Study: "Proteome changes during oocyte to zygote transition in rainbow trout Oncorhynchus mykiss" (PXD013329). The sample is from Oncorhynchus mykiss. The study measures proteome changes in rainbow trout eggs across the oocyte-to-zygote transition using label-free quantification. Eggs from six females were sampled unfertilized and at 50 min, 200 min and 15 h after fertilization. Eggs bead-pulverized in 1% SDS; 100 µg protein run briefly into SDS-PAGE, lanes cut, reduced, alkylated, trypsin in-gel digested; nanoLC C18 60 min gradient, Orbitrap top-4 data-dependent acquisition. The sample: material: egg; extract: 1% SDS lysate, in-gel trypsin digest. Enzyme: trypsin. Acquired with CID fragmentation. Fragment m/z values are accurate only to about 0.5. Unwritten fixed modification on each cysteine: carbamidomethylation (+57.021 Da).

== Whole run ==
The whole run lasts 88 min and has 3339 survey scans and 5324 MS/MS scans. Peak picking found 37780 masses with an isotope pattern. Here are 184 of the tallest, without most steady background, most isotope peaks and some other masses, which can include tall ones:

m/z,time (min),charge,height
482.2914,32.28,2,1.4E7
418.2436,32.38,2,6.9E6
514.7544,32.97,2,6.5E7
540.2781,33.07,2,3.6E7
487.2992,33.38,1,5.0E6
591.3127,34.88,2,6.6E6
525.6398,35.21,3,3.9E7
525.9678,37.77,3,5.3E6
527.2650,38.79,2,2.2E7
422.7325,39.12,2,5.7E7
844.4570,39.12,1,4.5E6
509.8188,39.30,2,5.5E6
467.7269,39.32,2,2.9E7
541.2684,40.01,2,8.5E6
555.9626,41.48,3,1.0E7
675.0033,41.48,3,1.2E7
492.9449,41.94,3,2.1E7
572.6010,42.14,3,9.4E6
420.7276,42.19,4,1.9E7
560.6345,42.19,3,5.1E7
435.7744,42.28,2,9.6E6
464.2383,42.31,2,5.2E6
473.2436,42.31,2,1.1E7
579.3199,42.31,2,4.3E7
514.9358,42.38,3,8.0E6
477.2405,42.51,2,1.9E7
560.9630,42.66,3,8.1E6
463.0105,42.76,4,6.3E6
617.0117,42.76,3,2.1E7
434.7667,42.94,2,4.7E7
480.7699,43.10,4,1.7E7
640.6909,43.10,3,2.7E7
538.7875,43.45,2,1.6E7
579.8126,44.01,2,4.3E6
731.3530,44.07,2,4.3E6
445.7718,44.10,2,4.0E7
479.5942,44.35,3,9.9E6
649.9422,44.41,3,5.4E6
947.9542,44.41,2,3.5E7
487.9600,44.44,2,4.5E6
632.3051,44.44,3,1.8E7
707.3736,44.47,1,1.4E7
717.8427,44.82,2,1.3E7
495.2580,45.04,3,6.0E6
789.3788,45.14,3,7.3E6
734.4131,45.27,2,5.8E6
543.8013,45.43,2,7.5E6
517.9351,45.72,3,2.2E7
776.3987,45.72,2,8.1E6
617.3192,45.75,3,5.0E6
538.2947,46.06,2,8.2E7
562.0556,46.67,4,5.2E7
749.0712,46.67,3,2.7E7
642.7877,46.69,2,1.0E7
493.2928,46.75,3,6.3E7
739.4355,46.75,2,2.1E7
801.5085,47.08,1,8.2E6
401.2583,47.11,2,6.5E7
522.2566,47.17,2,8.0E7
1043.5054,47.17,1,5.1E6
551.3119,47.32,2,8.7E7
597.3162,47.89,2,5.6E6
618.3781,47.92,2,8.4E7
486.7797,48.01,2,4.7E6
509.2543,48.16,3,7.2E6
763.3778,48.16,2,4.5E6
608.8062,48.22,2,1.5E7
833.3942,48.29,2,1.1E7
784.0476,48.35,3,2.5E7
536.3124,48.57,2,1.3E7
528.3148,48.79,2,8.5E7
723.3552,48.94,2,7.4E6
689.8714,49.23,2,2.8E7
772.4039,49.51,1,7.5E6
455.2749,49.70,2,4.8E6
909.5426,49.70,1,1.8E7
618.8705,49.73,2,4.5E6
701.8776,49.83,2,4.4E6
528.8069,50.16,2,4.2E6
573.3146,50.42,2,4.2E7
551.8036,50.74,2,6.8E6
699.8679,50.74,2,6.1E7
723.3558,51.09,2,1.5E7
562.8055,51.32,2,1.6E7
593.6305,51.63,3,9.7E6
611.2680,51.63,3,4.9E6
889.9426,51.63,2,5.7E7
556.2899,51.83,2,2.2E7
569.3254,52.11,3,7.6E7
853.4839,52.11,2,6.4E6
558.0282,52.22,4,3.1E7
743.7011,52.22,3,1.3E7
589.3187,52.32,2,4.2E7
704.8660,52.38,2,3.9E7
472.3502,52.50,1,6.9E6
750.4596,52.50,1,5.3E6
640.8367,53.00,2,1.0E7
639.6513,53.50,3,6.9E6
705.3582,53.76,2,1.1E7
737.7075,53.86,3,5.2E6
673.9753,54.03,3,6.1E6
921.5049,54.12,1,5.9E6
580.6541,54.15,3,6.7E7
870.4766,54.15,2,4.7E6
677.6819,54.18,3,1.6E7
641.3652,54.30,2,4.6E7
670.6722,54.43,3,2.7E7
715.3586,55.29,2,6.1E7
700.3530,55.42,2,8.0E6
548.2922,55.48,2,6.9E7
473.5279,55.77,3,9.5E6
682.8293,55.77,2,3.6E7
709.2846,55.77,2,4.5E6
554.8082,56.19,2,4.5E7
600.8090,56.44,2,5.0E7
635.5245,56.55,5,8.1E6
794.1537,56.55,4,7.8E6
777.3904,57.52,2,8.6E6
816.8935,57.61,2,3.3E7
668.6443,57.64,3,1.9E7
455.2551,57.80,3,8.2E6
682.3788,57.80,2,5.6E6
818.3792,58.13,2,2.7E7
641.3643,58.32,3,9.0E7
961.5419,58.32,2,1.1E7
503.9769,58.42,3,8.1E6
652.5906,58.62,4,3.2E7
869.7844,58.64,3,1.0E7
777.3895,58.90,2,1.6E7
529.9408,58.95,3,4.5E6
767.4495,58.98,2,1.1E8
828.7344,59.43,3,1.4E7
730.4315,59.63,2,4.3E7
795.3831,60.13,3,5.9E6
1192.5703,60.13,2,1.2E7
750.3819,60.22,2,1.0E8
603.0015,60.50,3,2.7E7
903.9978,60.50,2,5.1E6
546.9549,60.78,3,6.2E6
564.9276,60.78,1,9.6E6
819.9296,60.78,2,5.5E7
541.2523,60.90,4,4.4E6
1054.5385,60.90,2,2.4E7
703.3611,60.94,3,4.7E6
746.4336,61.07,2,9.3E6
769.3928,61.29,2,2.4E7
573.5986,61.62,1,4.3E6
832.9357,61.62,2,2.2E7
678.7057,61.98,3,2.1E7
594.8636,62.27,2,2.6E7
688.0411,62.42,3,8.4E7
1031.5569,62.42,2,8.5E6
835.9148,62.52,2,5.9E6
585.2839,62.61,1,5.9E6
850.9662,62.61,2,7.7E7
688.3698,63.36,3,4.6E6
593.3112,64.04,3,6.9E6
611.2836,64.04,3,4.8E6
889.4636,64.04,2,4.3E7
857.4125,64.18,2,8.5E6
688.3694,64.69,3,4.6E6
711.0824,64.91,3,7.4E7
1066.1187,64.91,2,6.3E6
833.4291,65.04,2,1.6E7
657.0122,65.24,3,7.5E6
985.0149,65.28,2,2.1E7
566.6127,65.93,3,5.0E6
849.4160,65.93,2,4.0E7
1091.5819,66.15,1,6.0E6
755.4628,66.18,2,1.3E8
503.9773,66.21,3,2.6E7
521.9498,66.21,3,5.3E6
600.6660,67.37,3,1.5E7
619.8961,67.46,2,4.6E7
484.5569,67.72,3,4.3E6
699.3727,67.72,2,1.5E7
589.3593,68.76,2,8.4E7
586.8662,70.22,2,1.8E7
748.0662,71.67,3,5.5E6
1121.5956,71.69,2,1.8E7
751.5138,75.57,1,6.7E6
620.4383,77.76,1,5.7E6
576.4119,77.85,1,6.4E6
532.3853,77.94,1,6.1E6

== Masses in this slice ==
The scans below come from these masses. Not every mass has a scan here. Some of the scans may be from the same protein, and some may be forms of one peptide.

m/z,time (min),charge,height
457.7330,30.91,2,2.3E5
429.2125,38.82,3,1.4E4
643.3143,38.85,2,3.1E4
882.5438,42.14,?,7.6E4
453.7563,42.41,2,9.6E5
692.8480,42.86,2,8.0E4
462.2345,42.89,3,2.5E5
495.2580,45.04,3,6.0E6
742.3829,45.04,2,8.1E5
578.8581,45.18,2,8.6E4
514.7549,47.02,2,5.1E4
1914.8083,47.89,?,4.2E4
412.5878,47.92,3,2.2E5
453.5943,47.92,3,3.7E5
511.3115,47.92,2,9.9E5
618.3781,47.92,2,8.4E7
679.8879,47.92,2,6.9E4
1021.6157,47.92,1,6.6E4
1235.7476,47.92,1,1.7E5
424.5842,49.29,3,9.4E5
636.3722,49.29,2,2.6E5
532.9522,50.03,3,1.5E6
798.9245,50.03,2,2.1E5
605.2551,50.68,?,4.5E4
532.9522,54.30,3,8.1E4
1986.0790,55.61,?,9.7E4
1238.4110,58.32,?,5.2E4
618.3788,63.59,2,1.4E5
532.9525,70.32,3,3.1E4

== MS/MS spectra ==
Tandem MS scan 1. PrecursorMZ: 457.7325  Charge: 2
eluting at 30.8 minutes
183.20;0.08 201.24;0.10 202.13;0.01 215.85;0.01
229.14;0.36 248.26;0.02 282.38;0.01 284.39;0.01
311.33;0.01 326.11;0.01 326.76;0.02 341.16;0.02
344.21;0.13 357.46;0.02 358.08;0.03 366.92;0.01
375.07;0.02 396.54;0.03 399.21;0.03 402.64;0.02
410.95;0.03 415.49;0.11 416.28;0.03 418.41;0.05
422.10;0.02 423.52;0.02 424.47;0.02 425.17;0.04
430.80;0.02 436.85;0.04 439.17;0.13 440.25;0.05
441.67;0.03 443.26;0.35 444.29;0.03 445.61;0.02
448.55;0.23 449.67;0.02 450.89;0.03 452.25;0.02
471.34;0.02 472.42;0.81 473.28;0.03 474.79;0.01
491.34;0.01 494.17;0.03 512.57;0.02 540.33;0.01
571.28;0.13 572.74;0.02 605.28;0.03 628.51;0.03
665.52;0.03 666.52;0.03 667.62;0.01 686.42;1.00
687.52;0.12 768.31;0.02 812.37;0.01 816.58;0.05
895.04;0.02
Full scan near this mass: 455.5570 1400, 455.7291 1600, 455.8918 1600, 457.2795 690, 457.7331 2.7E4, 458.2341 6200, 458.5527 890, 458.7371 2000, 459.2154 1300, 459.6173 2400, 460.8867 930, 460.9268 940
Candidate sequences:
1. VEDVPAER | almost certain
From: Vitellogenin (vtg1, Q92093)
Fragment assignments: y6 686.42, y4 472.42, b2 229.14, b4 443.26, precursor-H2O^2 448.55, y5 571.28, b3 344.21, y6+i 687.52, a2 201.24, b4-H2O 425.17, y4+i 473.28, b4+i 444.29, b5 540.33

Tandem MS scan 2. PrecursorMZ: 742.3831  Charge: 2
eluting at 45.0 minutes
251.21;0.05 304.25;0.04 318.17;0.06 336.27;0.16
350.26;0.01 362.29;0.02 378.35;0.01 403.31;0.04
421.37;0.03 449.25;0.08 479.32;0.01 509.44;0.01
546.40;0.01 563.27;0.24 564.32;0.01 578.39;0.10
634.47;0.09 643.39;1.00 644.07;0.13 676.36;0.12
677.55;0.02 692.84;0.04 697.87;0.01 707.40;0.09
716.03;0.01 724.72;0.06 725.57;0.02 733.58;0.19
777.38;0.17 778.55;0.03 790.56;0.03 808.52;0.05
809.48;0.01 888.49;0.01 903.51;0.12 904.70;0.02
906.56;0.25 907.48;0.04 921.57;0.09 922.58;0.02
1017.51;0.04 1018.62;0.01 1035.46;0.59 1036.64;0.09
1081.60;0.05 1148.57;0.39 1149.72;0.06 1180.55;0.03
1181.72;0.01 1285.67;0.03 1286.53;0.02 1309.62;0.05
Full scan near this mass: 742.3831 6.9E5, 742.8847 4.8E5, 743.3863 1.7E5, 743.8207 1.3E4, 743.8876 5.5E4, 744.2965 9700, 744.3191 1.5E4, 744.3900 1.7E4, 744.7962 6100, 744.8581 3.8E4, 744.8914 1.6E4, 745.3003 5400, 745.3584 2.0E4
Candidate sequences:
1. VVHLEETICVER | almost certain
From: Vitellogenin (vtg1, Q92093)
Fragment assignments: y10^2 643.39, y8 1035.46, y9 1148.57, y7 906.56, y4 563.27, precursor-H2O^2 733.58, y6 777.38, b3 336.27, y5 676.36, b8-H2O 903.51, b5 578.39, b8 921.57, y8+i 1036.64, b6 707.40, y10-H2O^2 634.47, b4 449.25, b3-H2O 318.17, y9+i 1149.72, b7 808.52, b11 1309.62, b9 1081.60, y8-H2O 1017.51, y11^2 692.84, y7+i 907.48, y3 403.31, y2 304.25, b7-H2O 790.56, b10 1180.55, y10 1285.67, a4 421.37, y6+i 778.55, y10+i 1286.53, y5+i 677.55, b8+i 922.58, b8-H2O+i 904.70, y4+i 564.32, y7-H2O 888.49, y8-H2O+i 1018.62, b7+i 809.48, b10+i 1181.72

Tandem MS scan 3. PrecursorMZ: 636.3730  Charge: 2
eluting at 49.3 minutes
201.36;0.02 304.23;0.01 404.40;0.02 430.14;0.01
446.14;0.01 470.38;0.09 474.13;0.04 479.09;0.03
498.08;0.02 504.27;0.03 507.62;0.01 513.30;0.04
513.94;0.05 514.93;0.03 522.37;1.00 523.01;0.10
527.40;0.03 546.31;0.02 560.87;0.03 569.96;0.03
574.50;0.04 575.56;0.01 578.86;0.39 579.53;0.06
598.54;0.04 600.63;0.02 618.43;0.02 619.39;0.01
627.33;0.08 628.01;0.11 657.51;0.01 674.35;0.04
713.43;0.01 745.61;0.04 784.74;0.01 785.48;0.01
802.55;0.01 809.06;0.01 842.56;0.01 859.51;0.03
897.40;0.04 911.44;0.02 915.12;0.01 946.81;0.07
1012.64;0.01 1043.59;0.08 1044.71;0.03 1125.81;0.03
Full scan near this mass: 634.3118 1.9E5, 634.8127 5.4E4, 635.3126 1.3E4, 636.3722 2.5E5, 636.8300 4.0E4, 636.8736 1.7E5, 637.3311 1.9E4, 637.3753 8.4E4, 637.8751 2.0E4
Candidate sequences:
1. DLPSNFKPIIK | almost certain
From: Vitellogenin (vtg1, Q92093)
Fragment assignments: y9^2 522.37, y10^2 578.86, y4 470.38, y9 1043.59, precursor-H2O^2 627.33, y8 946.81, y5 598.54, b6 674.35, y8^2 474.13, y6 745.61, y10-H2O^2 569.96, b10 1125.81, y9+i 1044.71, b5 527.40, y7 859.51, b7 802.55

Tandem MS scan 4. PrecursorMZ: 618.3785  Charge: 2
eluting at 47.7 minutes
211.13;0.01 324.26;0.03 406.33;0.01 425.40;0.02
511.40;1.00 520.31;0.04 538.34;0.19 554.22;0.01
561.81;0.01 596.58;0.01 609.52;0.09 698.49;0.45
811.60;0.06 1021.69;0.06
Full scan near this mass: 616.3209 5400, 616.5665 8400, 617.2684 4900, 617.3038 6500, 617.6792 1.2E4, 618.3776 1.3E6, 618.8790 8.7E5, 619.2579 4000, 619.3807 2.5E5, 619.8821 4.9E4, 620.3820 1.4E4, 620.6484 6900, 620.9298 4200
Candidate sequences:
1. ITPLIPAQGVAR | highly likely
From: Vitellogenin (vtg1, Q92093)
Fragment assignments: y10^2 511.40, y7 698.49, b5 538.34, precursor-H2O^2 609.52, y8 811.60, y10 1021.69, b5-H2O 520.31, b4 425.40

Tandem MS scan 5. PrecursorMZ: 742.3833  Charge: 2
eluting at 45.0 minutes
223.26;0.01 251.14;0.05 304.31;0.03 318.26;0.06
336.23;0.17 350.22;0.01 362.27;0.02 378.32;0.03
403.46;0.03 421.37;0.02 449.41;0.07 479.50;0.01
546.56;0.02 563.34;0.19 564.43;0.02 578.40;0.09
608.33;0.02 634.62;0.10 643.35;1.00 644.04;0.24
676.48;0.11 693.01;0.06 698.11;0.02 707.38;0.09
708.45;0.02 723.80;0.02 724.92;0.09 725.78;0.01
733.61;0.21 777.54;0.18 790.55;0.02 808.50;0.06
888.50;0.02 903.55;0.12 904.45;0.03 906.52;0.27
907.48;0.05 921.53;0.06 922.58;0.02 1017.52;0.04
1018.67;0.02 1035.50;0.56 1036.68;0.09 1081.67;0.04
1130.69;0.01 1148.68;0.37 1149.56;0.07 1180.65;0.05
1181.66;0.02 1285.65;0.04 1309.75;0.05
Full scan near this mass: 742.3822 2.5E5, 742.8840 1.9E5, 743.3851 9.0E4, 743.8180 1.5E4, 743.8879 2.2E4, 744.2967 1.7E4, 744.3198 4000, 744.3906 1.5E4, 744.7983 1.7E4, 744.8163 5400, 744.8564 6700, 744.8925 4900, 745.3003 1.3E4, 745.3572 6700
The same precursor as scan 2 and at about the same time. Recurring here: that scan's y5, y6, y7, y8, y9, y10, y10^2 and y11^2.
Candidate sequences:
1. VVHLEETICVER | almost certain
From: Vitellogenin (vtg1, Q92093)
Fragment assignments: y10^2 643.35, y8 1035.50, y9 1148.68, y7 906.52, precursor-H2O^2 733.61, y4 563.34, y6 777.54, b3 336.23, b8-H2O 903.55, y5 676.48, y10-H2O^2 634.62, b5 578.40, b6 707.38, y8+i 1036.68, y9+i 1149.56, b4 449.41, b3-H2O 318.26, y11^2 693.01, b8 921.53, b7 808.50, b10 1180.65, y7+i 907.48, b11 1309.75, y8-H2O 1017.52, b9 1081.67, y10 1285.65, y2 304.31, y3 403.46, b8-H2O+i 904.45, b6+i 708.45, b7-H2O 790.55, b8+i 922.58, y4+i 564.43, y7-H2O 888.50, b10+i 1181.66, y8-H2O+i 1018.67

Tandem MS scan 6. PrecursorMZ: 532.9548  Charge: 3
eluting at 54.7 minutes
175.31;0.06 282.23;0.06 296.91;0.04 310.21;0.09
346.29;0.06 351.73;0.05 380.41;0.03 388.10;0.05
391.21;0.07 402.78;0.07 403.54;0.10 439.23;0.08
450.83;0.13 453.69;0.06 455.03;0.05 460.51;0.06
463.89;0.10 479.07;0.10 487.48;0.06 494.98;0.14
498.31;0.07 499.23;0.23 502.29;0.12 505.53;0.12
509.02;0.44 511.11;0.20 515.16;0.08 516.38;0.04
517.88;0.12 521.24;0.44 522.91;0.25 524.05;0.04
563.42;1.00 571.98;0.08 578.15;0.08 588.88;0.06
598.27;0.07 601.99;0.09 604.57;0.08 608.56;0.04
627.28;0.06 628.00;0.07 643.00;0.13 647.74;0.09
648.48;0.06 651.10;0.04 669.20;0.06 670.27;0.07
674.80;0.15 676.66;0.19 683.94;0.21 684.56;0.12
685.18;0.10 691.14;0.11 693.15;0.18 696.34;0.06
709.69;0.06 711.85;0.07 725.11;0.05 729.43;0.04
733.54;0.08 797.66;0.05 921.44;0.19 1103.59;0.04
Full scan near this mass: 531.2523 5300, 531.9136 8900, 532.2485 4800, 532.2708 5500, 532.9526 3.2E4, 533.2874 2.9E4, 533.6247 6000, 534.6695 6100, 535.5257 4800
Compared with scan 5, this peptide measures about 113.09 Da heavier. The peaks in common include that scan's y3, y4, y5 and y11^2. Shifted by that mass: scan 5's b7 to 921.44 (b8 here).
Candidate sequences:
1. IVVHLEETICVER | almost certain
From: Vitellogenin (vtg1, Q92093)
Fragment assignments: y4 563.42, b9-H2O^2 509.02, y11-H2O^2 683.94, y5 676.66, b8 921.44, y11^2 693.15, b9^2 517.88, y3 403.54, b11^2 647.74, b6^2 346.29, y1 175.31

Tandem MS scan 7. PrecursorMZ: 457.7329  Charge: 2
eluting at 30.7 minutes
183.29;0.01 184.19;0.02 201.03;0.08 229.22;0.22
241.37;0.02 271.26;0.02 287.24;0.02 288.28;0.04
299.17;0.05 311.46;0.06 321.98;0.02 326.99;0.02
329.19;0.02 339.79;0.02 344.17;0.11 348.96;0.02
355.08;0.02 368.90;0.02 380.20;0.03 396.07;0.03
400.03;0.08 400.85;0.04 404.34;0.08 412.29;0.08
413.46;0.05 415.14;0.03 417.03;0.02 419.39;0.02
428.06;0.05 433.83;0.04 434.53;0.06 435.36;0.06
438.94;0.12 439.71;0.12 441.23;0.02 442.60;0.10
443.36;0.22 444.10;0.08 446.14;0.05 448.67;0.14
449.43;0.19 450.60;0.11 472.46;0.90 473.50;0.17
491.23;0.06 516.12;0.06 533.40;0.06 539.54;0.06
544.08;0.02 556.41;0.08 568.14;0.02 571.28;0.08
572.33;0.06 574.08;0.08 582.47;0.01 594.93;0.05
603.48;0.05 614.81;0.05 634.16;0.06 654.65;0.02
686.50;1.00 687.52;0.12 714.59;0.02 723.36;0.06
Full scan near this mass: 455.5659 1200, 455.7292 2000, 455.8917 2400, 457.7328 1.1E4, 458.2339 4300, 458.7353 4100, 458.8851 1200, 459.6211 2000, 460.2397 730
Candidate sequences:
1. VEDVPAER | less likely
From: Vitellogenin (vtg1, Q92093), if the peptide is right
Fragment assignments: y6 686.50, y4 472.46, b2 229.22, b4 443.36, y4+i 473.50, precursor-H2O^2 448.67, y6+i 687.52, b3 344.17, y5 571.28, a2 201.03

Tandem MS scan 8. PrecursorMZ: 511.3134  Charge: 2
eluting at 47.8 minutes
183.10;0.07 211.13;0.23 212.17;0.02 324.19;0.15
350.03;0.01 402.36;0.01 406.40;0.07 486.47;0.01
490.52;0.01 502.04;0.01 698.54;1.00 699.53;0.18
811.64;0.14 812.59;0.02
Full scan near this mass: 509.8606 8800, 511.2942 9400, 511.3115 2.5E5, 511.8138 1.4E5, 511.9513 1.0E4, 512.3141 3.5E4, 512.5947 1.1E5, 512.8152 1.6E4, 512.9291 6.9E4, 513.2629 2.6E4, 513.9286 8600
Against scan 4, this peptide measures about 214.13 Da lighter. The two peak together, so the shorter may have broken off the longer in the ion source. The peaks in common include scan 4's y7 and y8. Shifted by that mass: that scan's b4 to 211.13 (b2 here), b5 to 324.19 (b3 here).
Candidate sequences:
1. PLIPAQGVAR | more likely than not
From: Vitellogenin (vtg1, Q92093), if the peptide is right
Fragment assignments: y7 698.54, b2 211.13, y7+i 699.53, b3 324.19, y8 811.64, a2 183.10, y8^2 406.40, y8+i 812.59, y4 402.36

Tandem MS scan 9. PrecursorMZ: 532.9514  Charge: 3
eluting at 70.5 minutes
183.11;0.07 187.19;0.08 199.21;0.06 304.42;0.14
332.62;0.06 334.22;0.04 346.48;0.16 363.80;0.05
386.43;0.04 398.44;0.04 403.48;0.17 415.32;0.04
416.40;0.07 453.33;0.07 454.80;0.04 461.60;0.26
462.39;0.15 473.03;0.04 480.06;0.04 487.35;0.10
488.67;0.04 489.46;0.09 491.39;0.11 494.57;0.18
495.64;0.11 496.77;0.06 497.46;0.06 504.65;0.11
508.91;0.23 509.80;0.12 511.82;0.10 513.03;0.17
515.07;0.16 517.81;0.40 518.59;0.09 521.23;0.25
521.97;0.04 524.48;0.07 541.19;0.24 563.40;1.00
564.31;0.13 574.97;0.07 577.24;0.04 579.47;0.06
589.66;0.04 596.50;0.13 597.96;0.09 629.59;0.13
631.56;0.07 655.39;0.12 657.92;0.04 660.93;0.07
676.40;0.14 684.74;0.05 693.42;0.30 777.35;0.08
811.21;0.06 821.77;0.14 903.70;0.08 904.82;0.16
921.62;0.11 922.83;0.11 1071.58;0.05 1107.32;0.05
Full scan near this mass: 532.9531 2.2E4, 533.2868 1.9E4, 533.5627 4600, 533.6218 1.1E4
The same precursor as scan 6, but 16 min later. Shared peaks include that scan's b6^2, b8, b9^2, y3, y4 and y5.
Candidate sequences:
1. IVVHLEETICVER | almost certain
From: Vitellogenin (vtg1, Q92093)
Fragment assignments: y4 563.40, b9^2 517.81, b8^2 461.60, b9-H2O^2 508.91, y3 403.48, b6^2 346.48, y2 304.42, y5 676.40, y4+i 564.31, b8 921.62, b10^2 597.96, y6 777.35, b8-H2O 903.70, y9^2 574.97

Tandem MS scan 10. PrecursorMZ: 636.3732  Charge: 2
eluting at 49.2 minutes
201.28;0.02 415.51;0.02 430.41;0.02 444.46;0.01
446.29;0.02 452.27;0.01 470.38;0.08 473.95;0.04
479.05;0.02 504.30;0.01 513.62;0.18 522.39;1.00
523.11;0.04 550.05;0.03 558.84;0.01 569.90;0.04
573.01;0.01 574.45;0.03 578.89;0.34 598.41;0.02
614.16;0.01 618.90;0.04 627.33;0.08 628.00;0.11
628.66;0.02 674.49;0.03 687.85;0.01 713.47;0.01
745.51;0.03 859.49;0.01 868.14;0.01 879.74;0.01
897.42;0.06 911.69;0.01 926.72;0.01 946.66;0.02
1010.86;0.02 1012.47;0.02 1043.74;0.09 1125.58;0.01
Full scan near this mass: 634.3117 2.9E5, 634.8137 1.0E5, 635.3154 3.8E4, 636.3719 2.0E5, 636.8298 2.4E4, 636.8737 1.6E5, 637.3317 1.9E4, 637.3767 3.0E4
Same precursor as scan 3 and at about the same time. Recurring here: scan 3's y4, y5, y6, y8, y8^2, y9, y9^2 and y10^2.
Candidate sequences:
1. DLPSNFKPIIK | almost certain
From: Vitellogenin (vtg1, Q92093)
Fragment assignments: y9^2 522.39, y10^2 578.89, y9-H2O^2 513.62, y9 1043.74, precursor-H2O^2 627.33, y4 470.38, y8^2 473.95, y10-H2O^2 569.90, y6 745.51, b6 674.49, y7^2 430.41, y8 946.66, y5 598.41

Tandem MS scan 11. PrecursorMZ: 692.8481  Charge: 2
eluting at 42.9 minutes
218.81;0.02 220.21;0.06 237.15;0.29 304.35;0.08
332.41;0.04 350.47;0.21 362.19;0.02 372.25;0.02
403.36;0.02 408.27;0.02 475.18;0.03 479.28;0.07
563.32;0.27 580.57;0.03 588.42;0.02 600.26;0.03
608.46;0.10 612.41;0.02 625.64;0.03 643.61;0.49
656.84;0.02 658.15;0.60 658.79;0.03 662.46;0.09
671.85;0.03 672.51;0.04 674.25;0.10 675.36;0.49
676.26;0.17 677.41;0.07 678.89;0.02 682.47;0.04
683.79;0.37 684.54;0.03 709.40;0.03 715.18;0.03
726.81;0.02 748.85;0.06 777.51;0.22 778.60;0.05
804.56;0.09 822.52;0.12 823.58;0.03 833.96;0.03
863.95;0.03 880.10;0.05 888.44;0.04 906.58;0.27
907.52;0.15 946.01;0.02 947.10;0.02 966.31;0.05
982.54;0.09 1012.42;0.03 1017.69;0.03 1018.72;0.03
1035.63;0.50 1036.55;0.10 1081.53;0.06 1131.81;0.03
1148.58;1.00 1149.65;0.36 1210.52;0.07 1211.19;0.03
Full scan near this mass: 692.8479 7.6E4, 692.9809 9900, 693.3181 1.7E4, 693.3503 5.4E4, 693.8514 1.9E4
Relative to scan 2, the neutral mass is about 99.07 Da lighter. Recurring here: that scan's y2, y3, y4, y6, y7, y8, y9 and y10^2. Shifted by that mass: that scan's b3 to 237.15 (b2 here), b4 to 350.47 (b3 here), b5 to 479.28 (b4 here), b6 to 608.46 (b5 here), b7 to 709.40 (b6 here).
Candidate sequences:
1. VHLEETICVER | almost certain
From: Vitellogenin (vtg1, Q92093)
Fragment assignments: y9 1148.58, y8 1035.63, y10^2 643.61, precursor-H2O^2 683.79, y9+i 1149.65, b2 237.15, y7 906.58, y4 563.32, y6 777.51, b3 350.47, y7+i 907.52, b7 822.52, y8+i 1036.55, b5 608.46, b8 982.54, b7-H2O 804.56, y2 304.35, b4 479.28, b10 1210.52, b9 1081.53, y6+i 778.60, b3-H2O 332.41, y7-H2O 888.44, b6 709.40, b7+i 823.58, y8-H2O 1017.69, y3 403.36

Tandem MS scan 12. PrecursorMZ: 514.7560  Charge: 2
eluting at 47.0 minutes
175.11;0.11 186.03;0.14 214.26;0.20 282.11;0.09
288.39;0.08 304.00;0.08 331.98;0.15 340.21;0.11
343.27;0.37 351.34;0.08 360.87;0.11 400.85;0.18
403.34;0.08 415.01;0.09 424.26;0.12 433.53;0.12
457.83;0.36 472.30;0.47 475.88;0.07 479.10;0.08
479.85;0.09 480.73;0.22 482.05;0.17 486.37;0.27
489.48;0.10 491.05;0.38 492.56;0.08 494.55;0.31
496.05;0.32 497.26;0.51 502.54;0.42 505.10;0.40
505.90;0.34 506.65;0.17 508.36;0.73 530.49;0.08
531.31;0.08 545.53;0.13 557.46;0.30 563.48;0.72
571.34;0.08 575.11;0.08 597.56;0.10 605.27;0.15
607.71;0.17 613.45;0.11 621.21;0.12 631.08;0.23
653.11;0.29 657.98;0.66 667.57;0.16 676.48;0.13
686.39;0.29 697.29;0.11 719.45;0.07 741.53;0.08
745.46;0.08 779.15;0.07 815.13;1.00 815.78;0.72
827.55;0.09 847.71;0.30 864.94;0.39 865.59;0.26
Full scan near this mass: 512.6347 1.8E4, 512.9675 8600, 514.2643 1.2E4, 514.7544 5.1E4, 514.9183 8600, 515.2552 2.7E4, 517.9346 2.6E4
Against scan 1, this peptide measures about 114.05 Da heavier. The peaks in common include scan 1's y4, y5 and y6. Moved by the same mass: scan 1's b2 to 343.27 (b3 here), b4 to 557.46 (b5 here).
Candidate sequences:
1. NVEDVPAER | almost certain
From: Vitellogenin (vtg1, Q92093)
Fragment assignments: y4 472.30, b3 343.27, y8^2 457.83, b5 557.46, y6 686.39, b2 214.26, y1 175.11, y2 304.00, y5 571.34

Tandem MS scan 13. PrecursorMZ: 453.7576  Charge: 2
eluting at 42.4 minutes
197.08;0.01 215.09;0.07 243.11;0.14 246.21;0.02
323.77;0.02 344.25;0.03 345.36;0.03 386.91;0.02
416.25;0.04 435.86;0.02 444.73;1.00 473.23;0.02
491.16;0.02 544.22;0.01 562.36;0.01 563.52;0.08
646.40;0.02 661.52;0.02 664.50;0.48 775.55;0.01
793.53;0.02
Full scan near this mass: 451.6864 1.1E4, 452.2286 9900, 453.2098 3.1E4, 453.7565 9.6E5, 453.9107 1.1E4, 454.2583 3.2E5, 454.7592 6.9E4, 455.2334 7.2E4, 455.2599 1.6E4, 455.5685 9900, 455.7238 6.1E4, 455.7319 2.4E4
Candidate sequences:
1. IETFAVAR | almost certain
From: Vitellogenin (vtg1, Q92093)
Fragment assignments: precursor-H2O^2 444.73, y6 664.50, b2 243.11, y5 563.52, a2 215.09, y4 416.25, y3 345.36, b3 344.25, y2 246.21, y7 793.53, b6 661.52, b5 562.36

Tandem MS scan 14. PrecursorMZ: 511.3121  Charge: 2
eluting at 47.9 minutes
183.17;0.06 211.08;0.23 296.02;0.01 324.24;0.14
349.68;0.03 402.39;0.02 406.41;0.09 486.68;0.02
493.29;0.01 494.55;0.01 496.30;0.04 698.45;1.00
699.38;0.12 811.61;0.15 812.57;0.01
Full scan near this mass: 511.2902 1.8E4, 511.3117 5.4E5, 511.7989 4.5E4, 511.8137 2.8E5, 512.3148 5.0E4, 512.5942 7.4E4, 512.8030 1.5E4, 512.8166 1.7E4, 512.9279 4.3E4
Relative to scan 4, this peptide measures about 214.13 Da lighter. The two peak together, so the shorter may have broken off the longer in the ion source. The peaks in common include that scan's y7 and y8. Shifted by that mass: that scan's b4 to 211.08 (b2 here), b5 to 324.24 (b3 here).
Candidate sequences:
1. PLIPAQGVAR | highly likely
From: Vitellogenin (vtg1, Q92093)
Fragment assignments: y7 698.45, b2 211.08, y8 811.61, b3 324.24, y7+i 699.38, y8^2 406.41, a2 183.17, y7^2 349.68, y4 402.39, y8+i 812.57

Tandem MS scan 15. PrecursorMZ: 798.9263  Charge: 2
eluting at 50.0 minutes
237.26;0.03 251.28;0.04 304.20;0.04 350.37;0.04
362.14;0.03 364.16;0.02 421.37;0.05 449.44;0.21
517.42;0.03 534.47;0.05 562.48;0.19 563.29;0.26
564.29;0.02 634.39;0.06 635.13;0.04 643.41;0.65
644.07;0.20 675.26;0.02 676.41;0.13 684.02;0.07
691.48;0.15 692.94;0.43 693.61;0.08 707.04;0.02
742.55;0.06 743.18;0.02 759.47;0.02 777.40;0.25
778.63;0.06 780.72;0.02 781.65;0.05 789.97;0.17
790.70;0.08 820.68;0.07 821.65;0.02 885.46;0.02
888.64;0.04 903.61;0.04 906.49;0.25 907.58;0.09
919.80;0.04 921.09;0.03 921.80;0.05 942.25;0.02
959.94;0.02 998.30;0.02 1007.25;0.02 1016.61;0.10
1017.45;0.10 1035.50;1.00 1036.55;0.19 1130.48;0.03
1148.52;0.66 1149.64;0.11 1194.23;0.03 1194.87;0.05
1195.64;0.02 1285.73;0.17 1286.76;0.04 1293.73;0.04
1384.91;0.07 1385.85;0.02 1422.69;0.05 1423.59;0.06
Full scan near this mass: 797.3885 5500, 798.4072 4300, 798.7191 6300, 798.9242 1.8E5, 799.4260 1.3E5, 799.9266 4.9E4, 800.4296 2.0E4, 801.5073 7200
The same neutral mass as scan 6, at another charge, but 5 min earlier. The peaks in common include that scan's y4, y5 and y11^2.
Candidate sequences:
1. IVVHLEETICVER | almost certain
From: Vitellogenin (vtg1, Q92093)
Fragment assignments: y8 1035.50, y9 1148.52, y10^2 643.41, y11^2 692.94, y4 563.29, y7 906.49, y6 777.40, b4 449.44, y8+i 1036.55, b5 562.48, precursor-H2O^2 789.97, y10 1285.73, b6 691.48, y5 676.41, y9+i 1149.64, y8-H2O 1017.45, b9-H2O 1016.61, y7+i 907.58, y12^2 742.55, y10-H2O^2 634.39, b12 1422.69, a5 534.47, a4 421.37, b11 1293.73, y2 304.20, y10+i 1286.76, b8-H2O 903.61, y6-H2O 759.47, y4+i 564.29

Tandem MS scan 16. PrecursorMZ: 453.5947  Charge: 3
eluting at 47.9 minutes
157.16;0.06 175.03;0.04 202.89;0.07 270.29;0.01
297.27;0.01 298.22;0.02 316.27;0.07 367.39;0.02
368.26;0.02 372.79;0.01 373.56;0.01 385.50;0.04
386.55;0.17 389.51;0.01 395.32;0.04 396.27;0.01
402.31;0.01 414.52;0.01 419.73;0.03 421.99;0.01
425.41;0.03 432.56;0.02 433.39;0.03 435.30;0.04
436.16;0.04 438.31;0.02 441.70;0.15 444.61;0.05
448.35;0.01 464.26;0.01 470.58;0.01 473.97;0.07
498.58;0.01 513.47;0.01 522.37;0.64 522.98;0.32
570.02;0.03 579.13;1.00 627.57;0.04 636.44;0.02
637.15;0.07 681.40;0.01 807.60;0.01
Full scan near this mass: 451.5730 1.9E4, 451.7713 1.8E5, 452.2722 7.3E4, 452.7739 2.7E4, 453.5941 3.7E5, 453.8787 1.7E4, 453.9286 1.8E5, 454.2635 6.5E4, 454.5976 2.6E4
Compared with scan 10, this peptide measures about 87.03 Da heavier. Shared peaks include that scan's y8^2, y9^2 and y10^2.
Candidate sequences:
1. SDLPSNFKPIIK | almost certain
From: Vitellogenin (vtg1, Q92093)
Fragment assignments: y10^2 579.13, y9^2 522.37, y10^3 386.55, b2 202.89, y8^2 473.97, b4-H2O 395.32, a2 175.03, y10-H2O^2 570.02, b3-H2O 298.22, b4-H2O+i 396.27

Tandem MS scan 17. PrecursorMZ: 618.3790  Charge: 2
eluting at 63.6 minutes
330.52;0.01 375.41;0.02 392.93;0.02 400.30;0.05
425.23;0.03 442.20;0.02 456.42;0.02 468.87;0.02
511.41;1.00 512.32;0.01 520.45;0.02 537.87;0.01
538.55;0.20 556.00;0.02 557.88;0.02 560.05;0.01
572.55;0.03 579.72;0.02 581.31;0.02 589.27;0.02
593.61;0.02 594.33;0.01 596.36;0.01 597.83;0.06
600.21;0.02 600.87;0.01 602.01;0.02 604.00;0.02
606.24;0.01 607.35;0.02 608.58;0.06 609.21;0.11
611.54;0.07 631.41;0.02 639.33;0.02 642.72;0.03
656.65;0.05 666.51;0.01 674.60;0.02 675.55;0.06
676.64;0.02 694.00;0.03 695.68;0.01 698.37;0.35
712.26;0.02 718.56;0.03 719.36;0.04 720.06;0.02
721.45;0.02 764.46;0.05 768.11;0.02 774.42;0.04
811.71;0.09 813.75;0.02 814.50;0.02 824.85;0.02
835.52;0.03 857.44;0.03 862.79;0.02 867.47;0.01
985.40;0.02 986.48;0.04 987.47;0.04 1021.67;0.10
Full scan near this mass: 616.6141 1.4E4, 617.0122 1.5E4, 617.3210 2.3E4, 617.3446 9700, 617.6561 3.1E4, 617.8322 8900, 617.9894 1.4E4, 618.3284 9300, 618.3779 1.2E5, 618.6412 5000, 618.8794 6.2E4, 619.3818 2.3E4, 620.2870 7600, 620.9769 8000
Candidate sequences:
1. ITPLIPAQGVAR | about even
From: Vitellogenin (vtg1, Q92093), if the peptide is right
Fragment assignments: y10^2 511.41, y7 698.37, b5 538.55, precursor-H2O^2 609.21, y10 1021.67, y8 811.71, b4 425.23

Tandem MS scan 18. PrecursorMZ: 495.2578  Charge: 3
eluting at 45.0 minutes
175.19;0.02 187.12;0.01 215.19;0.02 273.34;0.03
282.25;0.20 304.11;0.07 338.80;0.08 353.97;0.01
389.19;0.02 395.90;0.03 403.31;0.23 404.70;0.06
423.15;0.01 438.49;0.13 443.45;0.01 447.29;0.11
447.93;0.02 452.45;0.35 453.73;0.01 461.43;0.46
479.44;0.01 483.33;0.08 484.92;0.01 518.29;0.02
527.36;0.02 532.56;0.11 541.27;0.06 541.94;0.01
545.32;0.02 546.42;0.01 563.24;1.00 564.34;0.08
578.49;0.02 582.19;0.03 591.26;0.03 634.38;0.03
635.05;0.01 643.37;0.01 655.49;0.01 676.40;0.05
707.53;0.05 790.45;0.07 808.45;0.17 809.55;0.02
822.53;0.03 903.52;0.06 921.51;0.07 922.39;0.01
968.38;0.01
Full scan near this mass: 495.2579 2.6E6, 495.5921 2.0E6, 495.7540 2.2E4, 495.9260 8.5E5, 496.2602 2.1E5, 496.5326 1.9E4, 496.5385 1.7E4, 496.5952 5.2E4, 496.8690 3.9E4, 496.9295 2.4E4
Same neutral mass as scan 2, at another charge and at about the same time. Recurring here: scan 2's b5, b6, b7, b8, y2, y3, y4 and y5.
Candidate sequences:
1. VVHLEETICVER | almost certain
From: Vitellogenin (vtg1, Q92093)
Fragment assignments: y4 563.24, b8^2 461.43, b8-H2O^2 452.45, y3 403.31, y4^2 282.25, b7 808.45, b9-H2O^2 532.56, y5^2 338.80, y4+i 564.34, b7-H2O 790.45, y2 304.11, b8 921.51, b7^2 404.70, b8-H2O 903.52, b9^2 541.27, y5 676.40, b6 707.53, y10-H2O^2 634.38, b7-H2O^2 395.90, b7+i 809.55, b5 578.49, b8+i 922.39

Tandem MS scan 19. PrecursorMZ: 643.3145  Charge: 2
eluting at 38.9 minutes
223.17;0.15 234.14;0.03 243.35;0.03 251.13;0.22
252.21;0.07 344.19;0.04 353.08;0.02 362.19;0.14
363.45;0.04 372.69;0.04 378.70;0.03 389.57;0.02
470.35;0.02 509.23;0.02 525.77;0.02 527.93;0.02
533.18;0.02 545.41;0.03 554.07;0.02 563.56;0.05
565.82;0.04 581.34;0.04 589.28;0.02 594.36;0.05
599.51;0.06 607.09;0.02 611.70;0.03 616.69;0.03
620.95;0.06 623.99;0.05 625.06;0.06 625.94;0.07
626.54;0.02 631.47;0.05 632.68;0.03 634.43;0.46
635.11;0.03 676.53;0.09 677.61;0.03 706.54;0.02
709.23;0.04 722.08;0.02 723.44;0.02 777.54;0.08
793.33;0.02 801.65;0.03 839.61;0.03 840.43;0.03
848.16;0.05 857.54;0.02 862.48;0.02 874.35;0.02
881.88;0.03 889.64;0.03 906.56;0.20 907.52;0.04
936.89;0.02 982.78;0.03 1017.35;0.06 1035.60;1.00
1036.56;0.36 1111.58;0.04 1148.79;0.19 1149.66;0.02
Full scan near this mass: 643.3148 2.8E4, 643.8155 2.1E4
Against scan 11, this peptide measures about 99.07 Da lighter. Recurring here: scan 11's y4, y6, y7, y8 and y9. Moved by the same mass: that scan's b3 to 251.13 (b2 here), b7 to 723.44 (b6 here), b9 to 982.78 (b8 here), b10 to 1111.58 (b9 here).
Candidate sequences:
1. HLEETICVER | almost certain
From: Vitellogenin (vtg1, Q92093)
Fragment assignments: y8 1035.60, precursor-H2O^2 634.43, y8+i 1036.56, b2 251.13, y7 906.56, y9 1148.79, a2 223.17, b3-H2O 362.19, y5 676.53, y6 777.54, y4 563.56, y7+i 907.52, b9 1111.58, y4-H2O 545.41, y7-NH3 889.64, b8 982.78, y5+i 677.61, y9+i 1149.66, b6 723.44

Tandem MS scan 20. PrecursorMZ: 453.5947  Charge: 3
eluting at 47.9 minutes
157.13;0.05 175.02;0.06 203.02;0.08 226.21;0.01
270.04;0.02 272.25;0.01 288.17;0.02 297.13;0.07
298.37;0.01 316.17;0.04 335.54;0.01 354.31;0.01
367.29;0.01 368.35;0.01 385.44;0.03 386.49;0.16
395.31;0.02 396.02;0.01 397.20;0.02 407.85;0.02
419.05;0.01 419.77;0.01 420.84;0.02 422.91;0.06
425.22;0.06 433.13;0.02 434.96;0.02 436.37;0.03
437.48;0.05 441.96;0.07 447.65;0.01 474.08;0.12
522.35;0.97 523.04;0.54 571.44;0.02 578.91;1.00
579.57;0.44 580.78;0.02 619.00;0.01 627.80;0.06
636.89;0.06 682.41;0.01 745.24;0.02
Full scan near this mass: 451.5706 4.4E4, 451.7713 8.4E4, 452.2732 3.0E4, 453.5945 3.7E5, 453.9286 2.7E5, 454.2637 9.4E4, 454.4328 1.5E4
The same precursor as scan 16 and at about the same time. Shared peaks include that scan's b2, y8^2, y9^2, y10^2 and y10^3.
Candidate sequences:
1. SDLPSNFKPIIK | more likely than not
From: Vitellogenin (vtg1, Q92093), if the peptide is right
Fragment assignments: y10^2 578.91, y9^2 522.35, y10^3 386.49, y8^2 474.08, b2 203.02, a2 175.02, b3 316.17, b8-H2O^2 436.37

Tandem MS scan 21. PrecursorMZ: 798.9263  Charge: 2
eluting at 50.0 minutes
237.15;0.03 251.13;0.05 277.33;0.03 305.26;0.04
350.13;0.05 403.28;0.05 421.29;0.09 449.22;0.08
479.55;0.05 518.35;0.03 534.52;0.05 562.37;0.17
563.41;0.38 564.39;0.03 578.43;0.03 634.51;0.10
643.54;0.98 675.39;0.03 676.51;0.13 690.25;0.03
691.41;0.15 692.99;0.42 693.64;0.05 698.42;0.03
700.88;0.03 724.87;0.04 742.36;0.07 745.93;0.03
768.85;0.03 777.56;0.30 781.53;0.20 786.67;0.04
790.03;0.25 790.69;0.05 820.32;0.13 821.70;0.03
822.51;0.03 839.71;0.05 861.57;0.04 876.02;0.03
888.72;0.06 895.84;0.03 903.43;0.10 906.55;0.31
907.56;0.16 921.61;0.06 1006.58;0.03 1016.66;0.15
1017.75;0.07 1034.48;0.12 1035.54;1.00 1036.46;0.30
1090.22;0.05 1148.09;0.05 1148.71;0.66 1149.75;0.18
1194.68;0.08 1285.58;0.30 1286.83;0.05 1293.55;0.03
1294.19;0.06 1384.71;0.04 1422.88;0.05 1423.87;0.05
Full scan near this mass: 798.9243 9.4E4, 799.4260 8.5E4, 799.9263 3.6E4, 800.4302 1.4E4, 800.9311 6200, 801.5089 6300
Same precursor as scan 15 and at about the same time. Shared peaks include that scan's y5, y6, y7, y8, y9, y10, y10^2 and y11^2.
Candidate sequences:
1. IVVHLEETICVER | almost certain
From: Vitellogenin (vtg1, Q92093)
Fragment assignments: y8 1035.54, y10^2 643.54, y9 1148.71, y11^2 692.99, y4 563.41, y7 906.55, y6 777.56, y8+i 1036.46, y10 1285.58, precursor-H2O^2 790.03, y9+i 1149.75, b5 562.37, y7+i 907.56, b9-H2O 1016.66, b6 691.41, b7 820.32, y5 676.51, b9 1034.48, y10-H2O^2 634.51, b8-H2O 903.43, a4 421.29, b4 449.22, b10 1194.68, b9-H2O+i 1017.75, b8 921.61, y3 403.28, b12 1422.88, a5 534.52, b12+i 1423.87, y11 1384.71, a9 1006.58, y4+i 564.39, b11 1293.55

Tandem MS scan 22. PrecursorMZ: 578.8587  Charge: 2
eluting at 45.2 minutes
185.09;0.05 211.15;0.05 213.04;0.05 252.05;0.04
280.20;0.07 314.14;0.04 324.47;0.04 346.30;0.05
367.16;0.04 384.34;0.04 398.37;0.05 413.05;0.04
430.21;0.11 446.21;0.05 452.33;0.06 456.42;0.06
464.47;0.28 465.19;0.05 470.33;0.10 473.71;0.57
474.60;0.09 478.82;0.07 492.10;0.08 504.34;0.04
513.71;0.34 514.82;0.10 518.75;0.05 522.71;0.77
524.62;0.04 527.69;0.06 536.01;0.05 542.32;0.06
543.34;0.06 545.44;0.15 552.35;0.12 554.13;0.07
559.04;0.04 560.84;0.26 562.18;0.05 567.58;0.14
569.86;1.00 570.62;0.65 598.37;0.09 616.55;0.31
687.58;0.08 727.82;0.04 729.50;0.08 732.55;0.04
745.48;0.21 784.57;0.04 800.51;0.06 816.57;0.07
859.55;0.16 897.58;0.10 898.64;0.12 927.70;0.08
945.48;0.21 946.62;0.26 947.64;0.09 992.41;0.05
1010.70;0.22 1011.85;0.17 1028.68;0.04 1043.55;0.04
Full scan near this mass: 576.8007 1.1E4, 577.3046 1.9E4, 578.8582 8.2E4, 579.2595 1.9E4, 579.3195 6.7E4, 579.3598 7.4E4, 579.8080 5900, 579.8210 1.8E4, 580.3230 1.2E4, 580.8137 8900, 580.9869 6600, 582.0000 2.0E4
Against scan 3, the neutral mass is about 115.03 Da lighter. Shared peaks include scan 3's y4, y5, y6, y7, y8, y8^2, y9 and y9^2. Shifted by that mass: scan 3's b10 to 1010.70 (b9 here).
Candidate sequences:
1. LPSNFKPIIK | almost certain
From: Vitellogenin (vtg1, Q92093)
Fragment assignments: precursor-H2O^2 569.86, y9^2 522.71, y8^2 473.71, y8 946.62, b9 1010.70, y6 745.48, b9+i 1011.85, y7 859.55, y7^2 430.21, b8 897.58, y4 470.33, y8+i 947.64, y5 598.37, b3-H2O 280.20, b5-NH3 542.32, y4-H2O 452.33, b2 211.15, y9 1043.55, b7 784.57

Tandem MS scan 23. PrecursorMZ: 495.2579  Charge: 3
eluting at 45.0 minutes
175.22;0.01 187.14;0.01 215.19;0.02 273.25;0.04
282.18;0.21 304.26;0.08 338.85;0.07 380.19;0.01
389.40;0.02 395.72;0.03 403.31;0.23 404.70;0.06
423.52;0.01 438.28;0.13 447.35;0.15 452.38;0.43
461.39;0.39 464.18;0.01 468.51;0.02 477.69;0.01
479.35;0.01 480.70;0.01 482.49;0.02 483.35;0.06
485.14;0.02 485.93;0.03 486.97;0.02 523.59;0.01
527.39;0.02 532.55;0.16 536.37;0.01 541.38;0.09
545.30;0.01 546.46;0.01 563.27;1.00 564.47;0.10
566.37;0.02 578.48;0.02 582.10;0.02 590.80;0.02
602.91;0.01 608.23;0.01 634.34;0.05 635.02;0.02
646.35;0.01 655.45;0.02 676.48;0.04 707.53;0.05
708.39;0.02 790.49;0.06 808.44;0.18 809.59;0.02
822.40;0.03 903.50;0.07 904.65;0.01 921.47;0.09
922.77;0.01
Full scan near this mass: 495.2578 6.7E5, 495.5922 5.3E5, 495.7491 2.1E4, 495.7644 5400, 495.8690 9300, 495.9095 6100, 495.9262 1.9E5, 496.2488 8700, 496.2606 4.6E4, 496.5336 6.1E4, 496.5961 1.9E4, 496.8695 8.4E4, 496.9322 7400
The same neutral mass as scan 5, at another charge and at about the same time. Recurring here: that scan's b5, b6, b7, b8, y2, y3, y4 and y5.
Candidate sequences:
1. VVHLEETICVER | almost certain
From: Vitellogenin (vtg1, Q92093)
Fragment assignments: y4 563.27, b8-H2O^2 452.38, b8^2 461.39, y3 403.31, y4^2 282.18, b7 808.44, b9-H2O^2 532.55, y4+i 564.47, b9^2 541.38, b8 921.47, y2 304.26, b8-H2O 903.50, y5^2 338.85, b7-H2O 790.49, b7^2 404.70, b6 707.53, y10-H2O^2 634.34, y5 676.48, b10-H2O^2 582.10, y6^2 389.40, b5 578.48, b10^2 590.80, b6+i 708.39, b7+i 809.59, b8-H2O+i 904.65

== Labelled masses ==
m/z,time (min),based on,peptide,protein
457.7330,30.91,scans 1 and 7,VEDVPAER,vtg1
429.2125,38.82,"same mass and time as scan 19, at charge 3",HLEETICVER,vtg1
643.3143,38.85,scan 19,HLEETICVER,vtg1
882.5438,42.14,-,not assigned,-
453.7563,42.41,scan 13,IETFAVAR,vtg1
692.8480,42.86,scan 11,VHLEETICVER,vtg1
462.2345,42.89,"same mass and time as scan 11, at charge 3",VHLEETICVER,vtg1
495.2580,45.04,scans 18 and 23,VVHLEETICVER,vtg1
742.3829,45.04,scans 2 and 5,VVHLEETICVER,vtg1
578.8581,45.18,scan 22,LPSNFKPIIK,vtg1
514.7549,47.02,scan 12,NVEDVPAER,vtg1
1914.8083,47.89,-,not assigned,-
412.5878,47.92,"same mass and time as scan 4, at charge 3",ITPLIPAQGVAR,vtg1
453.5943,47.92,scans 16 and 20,SDLPSNFKPIIK,vtg1
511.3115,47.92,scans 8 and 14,PLIPAQGVAR,vtg1
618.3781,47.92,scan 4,ITPLIPAQGVAR,vtg1
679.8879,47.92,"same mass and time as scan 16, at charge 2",SDLPSNFKPIIK,vtg1
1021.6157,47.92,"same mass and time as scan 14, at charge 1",PLIPAQGVAR,vtg1
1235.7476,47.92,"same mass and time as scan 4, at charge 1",ITPLIPAQGVAR,vtg1
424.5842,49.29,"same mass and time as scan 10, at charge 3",DLPSNFKPIIK,vtg1
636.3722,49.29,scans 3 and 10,DLPSNFKPIIK,vtg1
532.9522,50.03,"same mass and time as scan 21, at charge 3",IVVHLEETICVER,vtg1
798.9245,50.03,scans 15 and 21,IVVHLEETICVER,vtg1
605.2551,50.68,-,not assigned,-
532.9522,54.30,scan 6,IVVHLEETICVER,vtg1
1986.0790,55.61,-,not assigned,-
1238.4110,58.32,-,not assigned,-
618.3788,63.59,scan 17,ITPLIPAQGVAR (only a guess),"vtg1, if the peptide is right"
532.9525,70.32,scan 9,IVVHLEETICVER,vtg1

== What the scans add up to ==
- Scans 1, 2, 3, 4, 5, 6, 9, 10, 11, 12, 13, 14, 15, 16, 18, 19, 21, 22 and 23: 12 peptides of Vitellogenin (vtg1, Q92093). These scans cover residues 910-938, 971-982 and 984-996 of its 1659 residues. Scans 7, 8, 17 and 20 may belong here too.